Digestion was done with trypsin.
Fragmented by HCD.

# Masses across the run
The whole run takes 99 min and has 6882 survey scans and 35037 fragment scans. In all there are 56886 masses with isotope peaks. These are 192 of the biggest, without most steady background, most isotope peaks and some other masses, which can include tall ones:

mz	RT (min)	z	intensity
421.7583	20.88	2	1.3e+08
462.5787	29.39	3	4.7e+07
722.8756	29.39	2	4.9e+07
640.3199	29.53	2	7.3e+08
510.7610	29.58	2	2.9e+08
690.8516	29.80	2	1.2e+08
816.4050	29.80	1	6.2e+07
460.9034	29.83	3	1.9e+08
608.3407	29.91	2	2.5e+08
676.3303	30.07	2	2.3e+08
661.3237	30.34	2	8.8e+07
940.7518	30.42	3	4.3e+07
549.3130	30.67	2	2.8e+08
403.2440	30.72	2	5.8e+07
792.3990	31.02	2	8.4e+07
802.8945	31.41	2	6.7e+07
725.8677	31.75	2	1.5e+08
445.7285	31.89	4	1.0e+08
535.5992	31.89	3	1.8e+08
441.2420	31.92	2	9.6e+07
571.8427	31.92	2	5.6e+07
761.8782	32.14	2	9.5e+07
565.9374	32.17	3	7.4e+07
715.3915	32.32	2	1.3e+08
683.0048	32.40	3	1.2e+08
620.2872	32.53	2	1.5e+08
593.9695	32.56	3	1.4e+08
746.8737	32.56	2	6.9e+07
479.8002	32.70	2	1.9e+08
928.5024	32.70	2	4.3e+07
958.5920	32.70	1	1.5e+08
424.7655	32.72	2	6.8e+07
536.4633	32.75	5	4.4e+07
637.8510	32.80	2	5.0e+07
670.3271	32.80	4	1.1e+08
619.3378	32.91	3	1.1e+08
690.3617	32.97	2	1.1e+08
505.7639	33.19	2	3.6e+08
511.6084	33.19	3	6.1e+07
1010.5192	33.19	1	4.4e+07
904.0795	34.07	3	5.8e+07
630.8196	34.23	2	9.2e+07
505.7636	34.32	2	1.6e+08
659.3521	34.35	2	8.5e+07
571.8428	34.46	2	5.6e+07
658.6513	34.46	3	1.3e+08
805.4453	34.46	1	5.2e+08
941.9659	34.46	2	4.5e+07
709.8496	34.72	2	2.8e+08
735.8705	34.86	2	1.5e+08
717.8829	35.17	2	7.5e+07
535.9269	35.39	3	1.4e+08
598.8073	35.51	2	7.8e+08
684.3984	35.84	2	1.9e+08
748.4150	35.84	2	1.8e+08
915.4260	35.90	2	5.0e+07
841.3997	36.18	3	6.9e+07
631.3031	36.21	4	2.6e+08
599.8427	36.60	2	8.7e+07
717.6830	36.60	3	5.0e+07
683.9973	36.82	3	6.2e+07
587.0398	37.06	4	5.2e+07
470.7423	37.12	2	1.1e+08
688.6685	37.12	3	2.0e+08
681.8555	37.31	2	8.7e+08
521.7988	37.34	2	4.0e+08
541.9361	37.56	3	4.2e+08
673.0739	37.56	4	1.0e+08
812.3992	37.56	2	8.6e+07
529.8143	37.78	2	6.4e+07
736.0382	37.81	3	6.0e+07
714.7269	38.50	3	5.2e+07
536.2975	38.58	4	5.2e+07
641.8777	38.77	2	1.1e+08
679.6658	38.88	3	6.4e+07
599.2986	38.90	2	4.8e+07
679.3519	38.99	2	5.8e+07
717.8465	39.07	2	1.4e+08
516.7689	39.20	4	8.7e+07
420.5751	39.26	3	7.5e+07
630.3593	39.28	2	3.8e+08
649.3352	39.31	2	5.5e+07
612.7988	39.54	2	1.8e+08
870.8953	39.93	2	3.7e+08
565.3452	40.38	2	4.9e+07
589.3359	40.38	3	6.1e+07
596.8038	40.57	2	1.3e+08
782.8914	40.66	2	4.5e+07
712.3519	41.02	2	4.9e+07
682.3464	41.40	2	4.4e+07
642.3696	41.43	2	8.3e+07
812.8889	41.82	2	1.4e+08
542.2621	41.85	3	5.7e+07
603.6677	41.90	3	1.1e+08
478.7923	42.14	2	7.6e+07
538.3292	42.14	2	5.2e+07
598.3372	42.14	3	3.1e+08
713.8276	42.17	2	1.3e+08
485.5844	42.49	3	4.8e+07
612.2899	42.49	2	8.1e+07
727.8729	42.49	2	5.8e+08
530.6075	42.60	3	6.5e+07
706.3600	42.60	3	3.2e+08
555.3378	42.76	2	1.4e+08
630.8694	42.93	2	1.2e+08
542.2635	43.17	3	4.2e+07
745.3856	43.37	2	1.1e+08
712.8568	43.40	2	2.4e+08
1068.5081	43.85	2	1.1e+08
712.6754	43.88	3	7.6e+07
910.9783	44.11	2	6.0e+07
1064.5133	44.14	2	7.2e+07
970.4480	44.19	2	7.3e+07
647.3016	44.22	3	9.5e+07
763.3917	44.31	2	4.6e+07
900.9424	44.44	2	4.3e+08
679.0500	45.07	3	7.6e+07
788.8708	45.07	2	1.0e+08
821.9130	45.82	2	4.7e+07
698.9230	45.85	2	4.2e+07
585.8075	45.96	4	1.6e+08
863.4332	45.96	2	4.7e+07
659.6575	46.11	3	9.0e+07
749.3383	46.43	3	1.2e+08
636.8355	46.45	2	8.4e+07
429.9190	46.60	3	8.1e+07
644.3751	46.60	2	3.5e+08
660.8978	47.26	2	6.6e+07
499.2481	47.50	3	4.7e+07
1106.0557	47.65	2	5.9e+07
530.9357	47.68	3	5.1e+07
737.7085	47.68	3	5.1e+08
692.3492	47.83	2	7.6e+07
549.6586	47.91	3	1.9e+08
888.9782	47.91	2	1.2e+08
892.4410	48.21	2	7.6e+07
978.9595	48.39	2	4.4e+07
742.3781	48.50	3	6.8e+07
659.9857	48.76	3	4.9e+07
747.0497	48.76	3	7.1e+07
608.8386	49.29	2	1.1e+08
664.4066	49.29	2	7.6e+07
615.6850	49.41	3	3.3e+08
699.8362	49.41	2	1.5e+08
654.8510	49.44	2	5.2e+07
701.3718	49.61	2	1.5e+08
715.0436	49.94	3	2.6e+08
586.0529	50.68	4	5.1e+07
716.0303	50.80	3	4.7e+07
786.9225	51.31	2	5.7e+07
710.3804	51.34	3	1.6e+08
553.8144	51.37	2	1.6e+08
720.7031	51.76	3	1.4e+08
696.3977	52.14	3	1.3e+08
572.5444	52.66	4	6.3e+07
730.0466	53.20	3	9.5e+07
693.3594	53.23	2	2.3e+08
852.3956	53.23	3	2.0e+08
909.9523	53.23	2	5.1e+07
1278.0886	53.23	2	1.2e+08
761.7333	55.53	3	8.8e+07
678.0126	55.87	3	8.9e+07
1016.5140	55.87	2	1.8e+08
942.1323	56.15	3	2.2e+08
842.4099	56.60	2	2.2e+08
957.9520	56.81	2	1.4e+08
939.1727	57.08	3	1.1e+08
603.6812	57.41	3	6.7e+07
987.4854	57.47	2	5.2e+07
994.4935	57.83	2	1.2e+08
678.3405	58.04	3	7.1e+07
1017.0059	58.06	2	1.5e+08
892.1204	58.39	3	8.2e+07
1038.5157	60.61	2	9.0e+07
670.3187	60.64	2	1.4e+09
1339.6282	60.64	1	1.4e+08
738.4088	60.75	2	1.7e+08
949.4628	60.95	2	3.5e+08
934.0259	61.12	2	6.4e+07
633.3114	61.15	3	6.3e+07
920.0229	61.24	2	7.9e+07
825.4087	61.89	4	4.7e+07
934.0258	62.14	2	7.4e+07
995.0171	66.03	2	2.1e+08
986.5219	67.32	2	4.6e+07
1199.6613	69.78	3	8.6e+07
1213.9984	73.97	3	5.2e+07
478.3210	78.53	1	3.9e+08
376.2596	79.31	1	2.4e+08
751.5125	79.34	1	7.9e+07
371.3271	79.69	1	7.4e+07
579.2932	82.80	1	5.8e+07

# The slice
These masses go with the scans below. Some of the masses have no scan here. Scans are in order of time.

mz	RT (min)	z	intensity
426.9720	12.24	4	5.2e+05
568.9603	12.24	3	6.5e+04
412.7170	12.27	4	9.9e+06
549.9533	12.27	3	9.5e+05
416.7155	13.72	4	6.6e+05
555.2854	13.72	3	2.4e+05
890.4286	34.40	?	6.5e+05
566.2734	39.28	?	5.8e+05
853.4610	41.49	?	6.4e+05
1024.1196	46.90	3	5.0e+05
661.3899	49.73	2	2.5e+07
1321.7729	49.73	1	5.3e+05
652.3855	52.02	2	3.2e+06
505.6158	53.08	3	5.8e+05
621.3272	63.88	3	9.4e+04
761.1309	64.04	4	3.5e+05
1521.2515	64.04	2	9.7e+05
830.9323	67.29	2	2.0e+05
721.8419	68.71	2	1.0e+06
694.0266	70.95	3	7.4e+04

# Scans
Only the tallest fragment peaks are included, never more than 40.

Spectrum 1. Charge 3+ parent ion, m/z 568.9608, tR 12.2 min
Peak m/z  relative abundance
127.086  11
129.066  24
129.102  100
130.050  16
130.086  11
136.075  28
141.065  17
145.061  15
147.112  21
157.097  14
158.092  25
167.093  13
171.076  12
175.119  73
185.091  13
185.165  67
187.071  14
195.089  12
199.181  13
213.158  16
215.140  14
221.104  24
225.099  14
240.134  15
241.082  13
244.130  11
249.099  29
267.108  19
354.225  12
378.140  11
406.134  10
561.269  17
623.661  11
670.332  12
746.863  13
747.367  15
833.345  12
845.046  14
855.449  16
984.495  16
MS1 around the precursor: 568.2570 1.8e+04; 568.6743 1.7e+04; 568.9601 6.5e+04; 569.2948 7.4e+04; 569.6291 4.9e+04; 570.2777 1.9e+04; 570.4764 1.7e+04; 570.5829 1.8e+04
Peaks accounted for: 175.119: y1 +R, 670.332: y5, 855.449: y6 +K[Carbamidomethyl], 984.495: y7 +E, 561.269: y8++ +H, 746.863: y11++ +LEE, 213.158: b2 +VL, 158.092: y1-NH3, 185.165: a2, 747.367: y11++ isotope
Assignment: VLLEEHEK[Carbamidomethyl]ETQHR 70%; alternatively anything else 30%

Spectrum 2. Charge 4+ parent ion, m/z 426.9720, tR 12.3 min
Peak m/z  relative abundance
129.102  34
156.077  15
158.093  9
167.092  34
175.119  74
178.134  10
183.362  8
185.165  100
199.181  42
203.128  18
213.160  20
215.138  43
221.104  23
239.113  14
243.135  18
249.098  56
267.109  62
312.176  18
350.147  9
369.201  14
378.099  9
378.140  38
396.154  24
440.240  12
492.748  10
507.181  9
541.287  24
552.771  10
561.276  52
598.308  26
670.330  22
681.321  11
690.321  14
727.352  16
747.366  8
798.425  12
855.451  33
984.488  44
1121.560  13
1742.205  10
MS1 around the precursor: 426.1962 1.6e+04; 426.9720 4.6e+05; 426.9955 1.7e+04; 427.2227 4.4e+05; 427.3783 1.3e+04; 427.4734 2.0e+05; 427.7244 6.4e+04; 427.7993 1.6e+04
Peaks accounted for: 175.119: y1 +R, 312.176: y2 +H, 440.240: y3 +Q, 541.287: y4 +T, 670.330: y5 +E, 855.451: y6 +K[Carbamidomethyl], 984.488: y7 +E, 492.748: y7++, 1121.560: y8 +H, 561.276: y8++, 690.321: y10++ +EE, 213.160: b2 +VL, 158.093: y1-NH3, 552.771: y8-NH3++, 681.321: y10-H2O++, 185.165: a2, 215.138: int. LE-CO, 239.113: int. EH-CO, 243.135: int. LE, 249.098: int. EH-H2O, 267.109: int. EH, 378.140: int. EEH-H2O, 396.154: int. EEH
Assignment: VLLEEHEK[Carbamidomethyl]ETQHR 40%; alternatively VLLEEHE[Carbamidomethyl]KETQHR 20%; alternatively VLLEEHEKE[Carbamidomethyl]TQHR 10%; alternatively anything else 30%
Positional isomers that this scan does not fully resolve.

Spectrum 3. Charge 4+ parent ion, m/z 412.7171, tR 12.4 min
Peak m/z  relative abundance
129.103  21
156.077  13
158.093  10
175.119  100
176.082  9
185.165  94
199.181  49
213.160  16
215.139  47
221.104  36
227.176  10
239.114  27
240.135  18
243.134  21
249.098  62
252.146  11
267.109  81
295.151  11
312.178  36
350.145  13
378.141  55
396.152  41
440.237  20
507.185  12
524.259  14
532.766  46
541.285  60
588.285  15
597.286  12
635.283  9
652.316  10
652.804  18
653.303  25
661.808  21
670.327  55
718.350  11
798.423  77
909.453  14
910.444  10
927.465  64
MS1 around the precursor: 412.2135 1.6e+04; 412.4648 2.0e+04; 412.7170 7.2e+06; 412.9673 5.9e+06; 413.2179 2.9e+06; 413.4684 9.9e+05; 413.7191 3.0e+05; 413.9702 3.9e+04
Peaks accounted for: 175.119: y1 +R, 312.178: y2 +H, 440.237: y3 +Q, 541.285: y4 +T, 670.327: y5 +E, 798.423: y6 +K, 927.465: y7 +E, 532.766: y8++ +H, 597.286: y9++ +E, 661.808: y10++ +E, 718.350: y11++ +L, 213.160: b2 +VL, 158.093: y1-NH3, 295.151: y2-NH3, 524.259: y4-NH3, 652.316: y5-H2O, 653.303: y5-NH3, 909.453: y7-H2O, 910.444: y7-NH3, 588.285: y9-H2O++, 652.804: y10-H2O++, 185.165: a2, 199.181: int. LL-CO, 215.139: int. LE-CO, 227.176: int. LL, 239.114: int. EH-CO, 243.134: int. LE, 249.098: int. EH-H2O, 267.109: int. EH, 378.141: int. EEH-H2O, 396.152: int. EEH
Assignment: VLLEEHEKETQHR 99%

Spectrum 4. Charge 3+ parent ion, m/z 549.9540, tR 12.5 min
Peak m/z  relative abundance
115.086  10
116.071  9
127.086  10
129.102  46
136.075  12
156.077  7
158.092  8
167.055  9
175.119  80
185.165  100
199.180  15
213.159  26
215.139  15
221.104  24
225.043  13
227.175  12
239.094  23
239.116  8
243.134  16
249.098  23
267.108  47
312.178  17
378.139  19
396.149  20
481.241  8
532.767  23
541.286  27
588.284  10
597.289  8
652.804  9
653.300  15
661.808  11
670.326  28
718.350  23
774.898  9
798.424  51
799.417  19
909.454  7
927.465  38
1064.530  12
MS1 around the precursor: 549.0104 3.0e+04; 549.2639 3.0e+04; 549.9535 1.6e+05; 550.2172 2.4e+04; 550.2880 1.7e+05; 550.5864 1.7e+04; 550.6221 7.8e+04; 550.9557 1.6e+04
Same neutral mass as scan 3, in a different charge state and at about the same time. The peaks in common include that scan's y4, y5, y6, y7, y8++, y9++, y10++ and y11++.
Peaks accounted for: 175.119: y1 +R, 312.178: y2 +H, 541.286: y4 +TQ, 670.326: y5 +E, 798.424: y6 +K, 927.465: y7 +E, 1064.530: y8 +H, 532.767: y8++, 597.289: y9++ +E, 661.808: y10++ +E, 718.350: y11++ +L, 774.898: y12++ +L, 213.159: b2 +VL, 158.092: y1-NH3, 653.300: y5-NH3, 909.454: y7-H2O, 588.284: y9-H2O++, 652.804: y10-H2O++, 185.165: a2, 199.180: int. LL-CO, 215.139: int. LE-CO, 227.175: int. LL, 239.116: int. EH-CO, 243.134: int. LE, 249.098: int. EH-H2O, 267.108: int. EH, 378.139: int. EEH-H2O, 396.149: int. EEH
Assignment: VLLEEHEKETQHR 99%

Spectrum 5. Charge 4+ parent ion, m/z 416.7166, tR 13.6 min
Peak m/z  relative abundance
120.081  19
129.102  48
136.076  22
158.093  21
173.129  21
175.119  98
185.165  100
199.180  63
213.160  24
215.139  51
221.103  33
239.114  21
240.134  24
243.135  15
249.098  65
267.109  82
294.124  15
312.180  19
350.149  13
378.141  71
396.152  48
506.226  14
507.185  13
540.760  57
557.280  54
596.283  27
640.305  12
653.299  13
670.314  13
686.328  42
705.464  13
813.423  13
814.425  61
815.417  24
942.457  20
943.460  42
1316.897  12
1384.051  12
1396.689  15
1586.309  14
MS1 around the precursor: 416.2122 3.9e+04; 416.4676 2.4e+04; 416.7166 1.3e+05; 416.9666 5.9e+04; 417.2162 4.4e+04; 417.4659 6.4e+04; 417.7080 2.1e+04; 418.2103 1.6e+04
Peaks accounted for: 175.119: y1 +R, 557.280: y4 +TQH[Oxidation], 686.328: y5 +E, 814.425: y6 +K, 943.460: y7 +E, 540.760: y8++ +H, 213.160: b2 +VL, 158.093: y1-NH3, 596.283: y9-H2O++, 185.165: a2, 378.141: int. EEH-H2O, 396.152: int. EEH
Assignment: VLLEEHEKETQH[Oxidation]R 40%; alternatively anything else 60%

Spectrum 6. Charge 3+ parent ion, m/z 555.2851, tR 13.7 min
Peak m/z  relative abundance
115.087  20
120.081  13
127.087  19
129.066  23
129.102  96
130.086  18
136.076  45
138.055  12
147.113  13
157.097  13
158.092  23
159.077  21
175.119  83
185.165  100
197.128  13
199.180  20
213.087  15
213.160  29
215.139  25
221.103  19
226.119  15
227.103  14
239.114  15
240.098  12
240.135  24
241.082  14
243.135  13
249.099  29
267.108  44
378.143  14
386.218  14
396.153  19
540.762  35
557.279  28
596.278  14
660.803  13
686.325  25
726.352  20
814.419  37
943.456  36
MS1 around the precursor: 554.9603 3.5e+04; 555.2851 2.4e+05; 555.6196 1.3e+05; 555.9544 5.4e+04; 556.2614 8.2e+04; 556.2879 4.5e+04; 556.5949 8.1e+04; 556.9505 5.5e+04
Relative to scan 4, this peptide measures about 15.99 Da heavier. The peaks in common include that scan's b2 and y1. Moved by the same mass, divided by the ion's charge: scan 4's y4 to 557.279, y5 to 686.325, y6 to 814.419, y7 to 943.456, y8++ to 540.762.
Peaks accounted for: 175.119: y1 +R, 557.279: y4 +TQH[Oxidation], 686.325: y5 +E, 814.419: y6 +K, 943.456: y7 +E, 540.762: y8++ +H, 726.352: y11++ +LEE, 213.160: b2 +VL, 158.092: y1-NH3, 596.278: y9-H2O++, 660.803: y10-H2O++, 185.165: a2, 215.139: int. LE-CO, 239.114: int. EH-CO, 243.135: int. LE, 249.099: int. EH-H2O, 267.108: int. EH, 378.143: int. EEH-H2O, 396.153: int. EEH
Assignment: VLLEEHEKETQH[Oxidation]R 70%; alternatively anything else 30%

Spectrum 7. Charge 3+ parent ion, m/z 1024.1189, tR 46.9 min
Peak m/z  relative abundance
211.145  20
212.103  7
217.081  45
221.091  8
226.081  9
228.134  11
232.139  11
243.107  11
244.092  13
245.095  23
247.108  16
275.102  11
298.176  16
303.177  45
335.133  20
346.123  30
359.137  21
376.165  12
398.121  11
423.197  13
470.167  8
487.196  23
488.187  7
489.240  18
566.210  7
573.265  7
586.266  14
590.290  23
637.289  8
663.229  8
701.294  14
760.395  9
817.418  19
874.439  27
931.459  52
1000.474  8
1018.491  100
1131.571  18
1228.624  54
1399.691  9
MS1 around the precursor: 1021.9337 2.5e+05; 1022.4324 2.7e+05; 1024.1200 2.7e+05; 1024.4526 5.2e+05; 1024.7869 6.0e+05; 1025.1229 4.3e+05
Peaks accounted for: 232.139: y2 +GR, 303.177: y3 +A, 489.240: y5 +GE, 590.290: y6 +T, 760.395: y8 +GL, 817.418: y9 +G, 874.439: y10 +G, 931.459: y11 +G, 1018.491: y12 +S, 1131.571: y13 +I, 1228.624: y14 +P, 1399.691: y16 +GN, 217.081: b2 +TD, 346.123: b3 +E, 566.210: b5 +YG, 573.265: y6-NH3, 1000.474: y12-H2O, 663.229: b6-NH3, 211.145: int. PI, 212.103: int. NP, 221.091: int. YG, 228.134: int. QV, 243.107: int. NQ, 244.092: int. DQ, 245.095: int. PM[Oxidation], 298.176: int. PIS, 335.133: int. YGN, 359.137: int. NPM[Oxidation], 487.196: int. PM[Oxidation]NQ, 586.266: int. PM[Oxidation]NQV, 701.294: int. PM[Oxidation]NQVD
Assignment: TDEYGNPM[Oxidation]NQVDQYGNPISGGGGLTGEAGR 99%

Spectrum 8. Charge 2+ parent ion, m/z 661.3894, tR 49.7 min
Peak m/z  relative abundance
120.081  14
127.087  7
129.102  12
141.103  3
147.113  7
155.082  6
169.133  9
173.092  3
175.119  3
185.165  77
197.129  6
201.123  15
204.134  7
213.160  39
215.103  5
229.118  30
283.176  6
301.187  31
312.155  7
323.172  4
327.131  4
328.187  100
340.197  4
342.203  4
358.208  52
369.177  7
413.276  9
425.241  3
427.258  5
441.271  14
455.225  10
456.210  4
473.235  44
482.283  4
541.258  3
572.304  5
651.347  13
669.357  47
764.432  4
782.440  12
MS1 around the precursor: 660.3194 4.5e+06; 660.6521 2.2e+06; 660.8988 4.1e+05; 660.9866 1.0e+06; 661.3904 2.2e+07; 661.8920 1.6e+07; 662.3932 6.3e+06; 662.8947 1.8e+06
Peaks accounted for: 147.113: y1 +K, 204.134: y2 +G, 301.187: y3 +P, 358.208: y4 +G, 473.235: y5 +N[Deamidated], 572.304: y6 +V, 669.357: y7 +P, 782.440: y8 +I, 213.160: b2 +LV, 328.187: b3 +D, 441.271: b4 +L, 129.102: y1-H2O, 283.176: y3-H2O, 340.197: y4-H2O, 456.210: y5-NH3, 185.165: a2, 413.276: a4, 127.087: int. GP-CO, 155.082: int. GP, 169.133: int. PV-CO, 197.129: int. PV, 201.123: int. DL-CO, 215.103: int. VD, 229.118: int. DL, 312.155: int. PVN[Deamidated], 327.131: int. N[Deamidated]GPG, 369.177: int. PVN[Deamidated]G, 425.241: int. IPVN[Deamidated], 427.258: int. VDLV
Assignment: LVDLVIPVN[Deamidated]GPGK 99%

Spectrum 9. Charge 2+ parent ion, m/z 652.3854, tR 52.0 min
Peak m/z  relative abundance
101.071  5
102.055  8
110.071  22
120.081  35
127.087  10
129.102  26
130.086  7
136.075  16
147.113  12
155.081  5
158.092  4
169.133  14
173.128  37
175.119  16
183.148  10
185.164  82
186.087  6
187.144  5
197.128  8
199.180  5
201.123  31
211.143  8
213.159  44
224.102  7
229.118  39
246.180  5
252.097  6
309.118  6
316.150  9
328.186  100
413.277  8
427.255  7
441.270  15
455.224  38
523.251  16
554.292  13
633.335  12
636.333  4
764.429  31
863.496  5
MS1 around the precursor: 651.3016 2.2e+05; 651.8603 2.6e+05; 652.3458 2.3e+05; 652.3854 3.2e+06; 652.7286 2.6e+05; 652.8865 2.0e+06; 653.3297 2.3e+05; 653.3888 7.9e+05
Compared with scan 8, the neutral mass is about 18.01 Da lighter. Recurring here: that scan's b2, b3, b4 and y1. Moved by the same mass: that scan's y5 to 455.224, y6 to 554.292, y8 to 764.429.
Peaks accounted for: 147.113: y1 +K, 455.224: y5, 554.292: y6 +V, 764.429: y8 +IP, 863.496: y9 +V, 213.159: b2 +LV, 328.186: b3 +D, 441.270: b4 +L, 129.102: y1-H2O, 130.086: y1-NH3, 185.164: a2, 413.277: a4, 127.087: int. GP-CO, 155.081: int. GP, 169.133: int. PV-CO, 183.148: int. IP-CO, 197.128: int. PV, 201.123: int. DL-CO, 211.143: int. IP, 229.118: int. DL, 252.097: int. N[Ammonia-loss]GP, 309.118: int. N[Ammonia-loss]GPG, 427.255: int. VDLV
Assignment: LVDLVIPVN[Ammonia-loss]GPGK 70%; alternatively anything else 30%

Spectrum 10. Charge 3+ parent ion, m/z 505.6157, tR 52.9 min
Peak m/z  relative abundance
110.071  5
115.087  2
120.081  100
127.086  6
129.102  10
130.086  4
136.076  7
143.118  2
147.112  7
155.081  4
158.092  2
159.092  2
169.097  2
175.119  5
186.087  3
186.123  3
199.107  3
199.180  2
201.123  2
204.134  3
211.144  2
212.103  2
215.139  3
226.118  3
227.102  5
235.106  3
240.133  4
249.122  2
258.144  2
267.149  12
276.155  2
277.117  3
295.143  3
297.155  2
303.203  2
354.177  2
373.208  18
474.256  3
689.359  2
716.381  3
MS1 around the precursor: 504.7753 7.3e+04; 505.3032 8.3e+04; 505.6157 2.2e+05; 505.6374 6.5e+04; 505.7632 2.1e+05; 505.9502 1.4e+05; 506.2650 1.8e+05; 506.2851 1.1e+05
Peaks accounted for: 147.112: y1 +K, 204.134: y2 +G, 303.203: y3 +V, 689.359: y7, 155.081: b2 +GP, 226.118: b3 +A, 297.155: b4 +A, 129.102: y1-H2O, 130.086: y1-NH3, 186.123: y2-H2O, 127.086: a2, 158.092: int. GQ-CO, 169.097: int. PA, 186.087: int. GQ, 235.106: int. FS, 240.133: int. PAA, 120.081: F immonium
Assignment: GPAALVGIFSGQNVGK 70%; alternatively GPAALVGLFSGQNVGK 20%
The I/L forms fit the peaks equally well.

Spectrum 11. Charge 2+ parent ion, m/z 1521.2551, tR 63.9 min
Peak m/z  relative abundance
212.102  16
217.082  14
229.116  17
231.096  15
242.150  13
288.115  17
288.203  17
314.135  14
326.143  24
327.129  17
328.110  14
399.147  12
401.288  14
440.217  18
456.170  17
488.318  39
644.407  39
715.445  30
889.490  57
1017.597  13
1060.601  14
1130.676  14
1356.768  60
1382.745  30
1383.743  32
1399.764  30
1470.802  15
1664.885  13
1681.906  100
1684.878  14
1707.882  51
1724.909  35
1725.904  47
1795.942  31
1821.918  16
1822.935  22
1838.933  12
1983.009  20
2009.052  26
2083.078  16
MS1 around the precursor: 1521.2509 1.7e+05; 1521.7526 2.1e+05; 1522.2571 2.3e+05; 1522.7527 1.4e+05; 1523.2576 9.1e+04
Peaks accounted for: 288.203: y2 +IR, 401.288: y3 +L, 488.318: y4 +S, 644.407: y6 +GV, 715.445: y7 +A, 1060.601: y9 +K[Carbamidomethyl]C[Carbamidomethyl], 1399.764: y12 +PEL, 1724.909: y15 +PNN, 1838.933: y16 +N, 229.116: b2 +VE, 1382.745: y12-NH3, 1707.882: y15-NH3, 1821.918: y16-NH3, 242.150: int. AGL, 326.143: int. NPN, 1383.743: y12-NH3 isotope, 1725.904: y15 isotope, 1822.935: y16-NH3 isotope
Assignment: VESEAGLTETWNPNNPELK[Carbamidomethyl]C[Carbamidomethyl]AGVSLIR 40%; alternatively anything else 60%

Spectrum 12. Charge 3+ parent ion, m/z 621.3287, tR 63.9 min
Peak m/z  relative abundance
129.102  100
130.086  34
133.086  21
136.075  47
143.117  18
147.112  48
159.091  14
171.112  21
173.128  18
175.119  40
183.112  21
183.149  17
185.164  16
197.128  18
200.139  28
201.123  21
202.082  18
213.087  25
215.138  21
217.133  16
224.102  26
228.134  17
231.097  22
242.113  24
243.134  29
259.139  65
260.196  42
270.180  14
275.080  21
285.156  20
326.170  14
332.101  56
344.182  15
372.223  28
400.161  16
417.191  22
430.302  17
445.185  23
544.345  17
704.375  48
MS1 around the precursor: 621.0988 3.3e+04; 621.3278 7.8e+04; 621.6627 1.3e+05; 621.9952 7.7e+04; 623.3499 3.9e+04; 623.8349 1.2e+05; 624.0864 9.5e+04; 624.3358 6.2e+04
Peaks accounted for: 147.112: y1 +K, 260.196: y2 +L, 430.302: y4 +GI, 544.345: y5 +N, 704.375: y6 +C[Carbamidomethyl], 259.139: b2 +SK[Carbamyl], 372.223: b3 +I, 129.102: y1-H2O, 130.086: y1-NH3, 242.113: b2-NH3, 285.156: int. NGI, 326.170: int. IET-H2O, 332.101: int. C[Carbamidomethyl]NG, 344.182: int. IET, 445.185: int. IC[Carbamidomethyl]NG
Assignment: SK[Carbamyl]IETELSNIC[Carbamidomethyl]NGILK 40%; alternatively anything else 60%

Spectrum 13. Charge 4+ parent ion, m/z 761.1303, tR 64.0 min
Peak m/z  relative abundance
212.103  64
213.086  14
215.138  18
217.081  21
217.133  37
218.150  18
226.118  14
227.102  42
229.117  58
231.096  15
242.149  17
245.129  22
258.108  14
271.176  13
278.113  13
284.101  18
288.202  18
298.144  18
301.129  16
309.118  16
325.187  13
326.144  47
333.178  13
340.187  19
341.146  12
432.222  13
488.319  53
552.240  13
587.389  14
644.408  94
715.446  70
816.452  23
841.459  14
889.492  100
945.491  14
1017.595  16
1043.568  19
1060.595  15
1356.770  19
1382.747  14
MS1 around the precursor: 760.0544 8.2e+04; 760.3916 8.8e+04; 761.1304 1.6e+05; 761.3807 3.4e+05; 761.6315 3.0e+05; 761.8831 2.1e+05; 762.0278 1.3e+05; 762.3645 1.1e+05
Peaks accounted for: 288.202: y2 +IR, 488.319: y4 +SL, 587.389: y5 +V, 644.408: y6 +G, 715.446: y7 +A, 1060.595: y9 +K[Carbamidomethyl]C[Carbamidomethyl], 229.117: b2 +VE, 271.176: y2-NH3, 1043.568: y9-NH3, 1382.747: y12-NH3, 298.144: b3-H2O, 242.149: int. AGL, 258.108: int. EAG, 326.144: int. NPN, 340.187: int. PEL, 341.146: int. NPE, 552.240: int. PNNPE
Assignment: VESEAGLTETWNPNNPELK[Carbamidomethyl]C[Carbamidomethyl]AGVSLIR 40%; alternatively anything else 60%

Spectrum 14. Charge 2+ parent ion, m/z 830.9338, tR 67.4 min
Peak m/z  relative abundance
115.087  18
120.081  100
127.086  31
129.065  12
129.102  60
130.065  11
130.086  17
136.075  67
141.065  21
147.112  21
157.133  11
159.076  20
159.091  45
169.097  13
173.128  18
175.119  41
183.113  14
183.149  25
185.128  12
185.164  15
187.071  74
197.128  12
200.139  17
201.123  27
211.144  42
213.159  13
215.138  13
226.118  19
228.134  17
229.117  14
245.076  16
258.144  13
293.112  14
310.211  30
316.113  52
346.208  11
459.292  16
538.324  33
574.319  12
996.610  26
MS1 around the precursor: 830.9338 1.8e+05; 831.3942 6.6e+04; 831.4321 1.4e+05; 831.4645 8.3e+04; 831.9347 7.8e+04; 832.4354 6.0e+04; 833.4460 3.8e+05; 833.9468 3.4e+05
Peaks accounted for: 147.112: y1 +K, 346.208: y3 +AQ, 459.292: y4 +I, 574.319: y5 +D, 996.610: y9, 187.071: b2 +AD, 316.113: b3 +E, 129.102: y1-H2O, 130.086: y1-NH3, 258.144: y2-NH3, 159.076: a2, 310.211: int. PLV, 538.324: int. PLVLD, 136.075: Y immonium, 159.091: W immonium
Assignment: ADEYWPLVLDIAQK 99%

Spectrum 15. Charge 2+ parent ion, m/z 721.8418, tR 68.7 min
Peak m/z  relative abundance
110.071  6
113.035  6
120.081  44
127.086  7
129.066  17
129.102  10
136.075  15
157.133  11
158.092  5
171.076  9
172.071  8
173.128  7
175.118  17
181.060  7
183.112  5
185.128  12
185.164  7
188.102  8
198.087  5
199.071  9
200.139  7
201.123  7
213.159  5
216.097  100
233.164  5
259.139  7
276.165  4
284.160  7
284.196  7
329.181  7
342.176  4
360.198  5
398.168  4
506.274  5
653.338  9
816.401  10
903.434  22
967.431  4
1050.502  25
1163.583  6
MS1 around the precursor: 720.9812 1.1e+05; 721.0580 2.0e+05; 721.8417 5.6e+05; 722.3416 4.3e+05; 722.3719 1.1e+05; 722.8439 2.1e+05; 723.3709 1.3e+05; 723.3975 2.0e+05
Peaks accounted for: 175.118: y1 +R, 276.165: y2 +T, 967.431: y7, 216.097: b2 +TN, 329.181: b3 +I, 158.092: y1-NH3, 259.139: y2-NH3, 506.274: y4-CH4SO, 653.338: y5-CH4SO, 816.401: y6-CH4SO, 903.434: y7-CH4SO, 1050.502: y8-CH4SO, 1163.583: y9-CH4SO, 198.087: b2-H2O, 199.071: b2-NH3, 188.102: a2, 398.168: int. FSY, 120.081: F immonium, 136.075: Y immonium
Assignment: TNIFSYFFM[Oxidation]TR 99%

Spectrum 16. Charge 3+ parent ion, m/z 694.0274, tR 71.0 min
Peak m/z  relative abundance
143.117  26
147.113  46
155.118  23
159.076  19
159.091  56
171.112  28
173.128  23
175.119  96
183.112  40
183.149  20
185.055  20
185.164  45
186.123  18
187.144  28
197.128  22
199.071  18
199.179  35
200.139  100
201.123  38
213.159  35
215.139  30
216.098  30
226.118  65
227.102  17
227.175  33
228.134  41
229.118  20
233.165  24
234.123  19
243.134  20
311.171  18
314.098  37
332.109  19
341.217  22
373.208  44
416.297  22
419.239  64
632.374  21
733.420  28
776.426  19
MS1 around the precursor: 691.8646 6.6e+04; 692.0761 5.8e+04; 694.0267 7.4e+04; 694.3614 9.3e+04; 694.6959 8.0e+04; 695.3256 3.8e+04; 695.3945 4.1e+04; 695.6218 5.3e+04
Peaks accounted for: none
Assignment: no reliable match

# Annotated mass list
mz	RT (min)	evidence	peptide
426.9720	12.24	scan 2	VLLEEHEK[Carbamidomethyl]ETQHR (only a guess)
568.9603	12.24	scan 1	VLLEEHEK[Carbamidomethyl]ETQHR (uncertain)
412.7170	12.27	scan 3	VLLEEHEKETQHR
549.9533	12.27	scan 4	VLLEEHEKETQHR
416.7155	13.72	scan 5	VLLEEHEKETQH[Oxidation]R (only a guess)
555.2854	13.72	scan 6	VLLEEHEKETQH[Oxidation]R (uncertain)
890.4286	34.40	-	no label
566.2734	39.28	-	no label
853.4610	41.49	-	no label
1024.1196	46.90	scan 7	TDEYGNPM[Oxidation]NQVDQYGNPISGGGGLTGEAGR
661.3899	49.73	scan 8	LVDLVIPVN[Deamidated]GPGK
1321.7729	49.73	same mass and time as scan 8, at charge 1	LVDLVIPVN[Deamidated]GPGK
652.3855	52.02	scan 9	LVDLVIPVN[Ammonia-loss]GPGK (uncertain)
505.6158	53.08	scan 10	GPAALVGIFSGQNVGK (I or L uncertain)
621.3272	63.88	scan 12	SK[Carbamyl]IETELSNIC[Carbamidomethyl]NGILK (only a guess)
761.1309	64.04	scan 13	VESEAGLTETWNPNNPELK[Carbamidomethyl]C[Carbamidomethyl]AGVSLIR (only a guess)
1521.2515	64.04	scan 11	VESEAGLTETWNPNNPELK[Carbamidomethyl]C[Carbamidomethyl]AGVSLIR (only a guess)
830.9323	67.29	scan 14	ADEYWPLVLDIAQK
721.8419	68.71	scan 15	TNIFSYFFM[Oxidation]TR
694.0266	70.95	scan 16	no label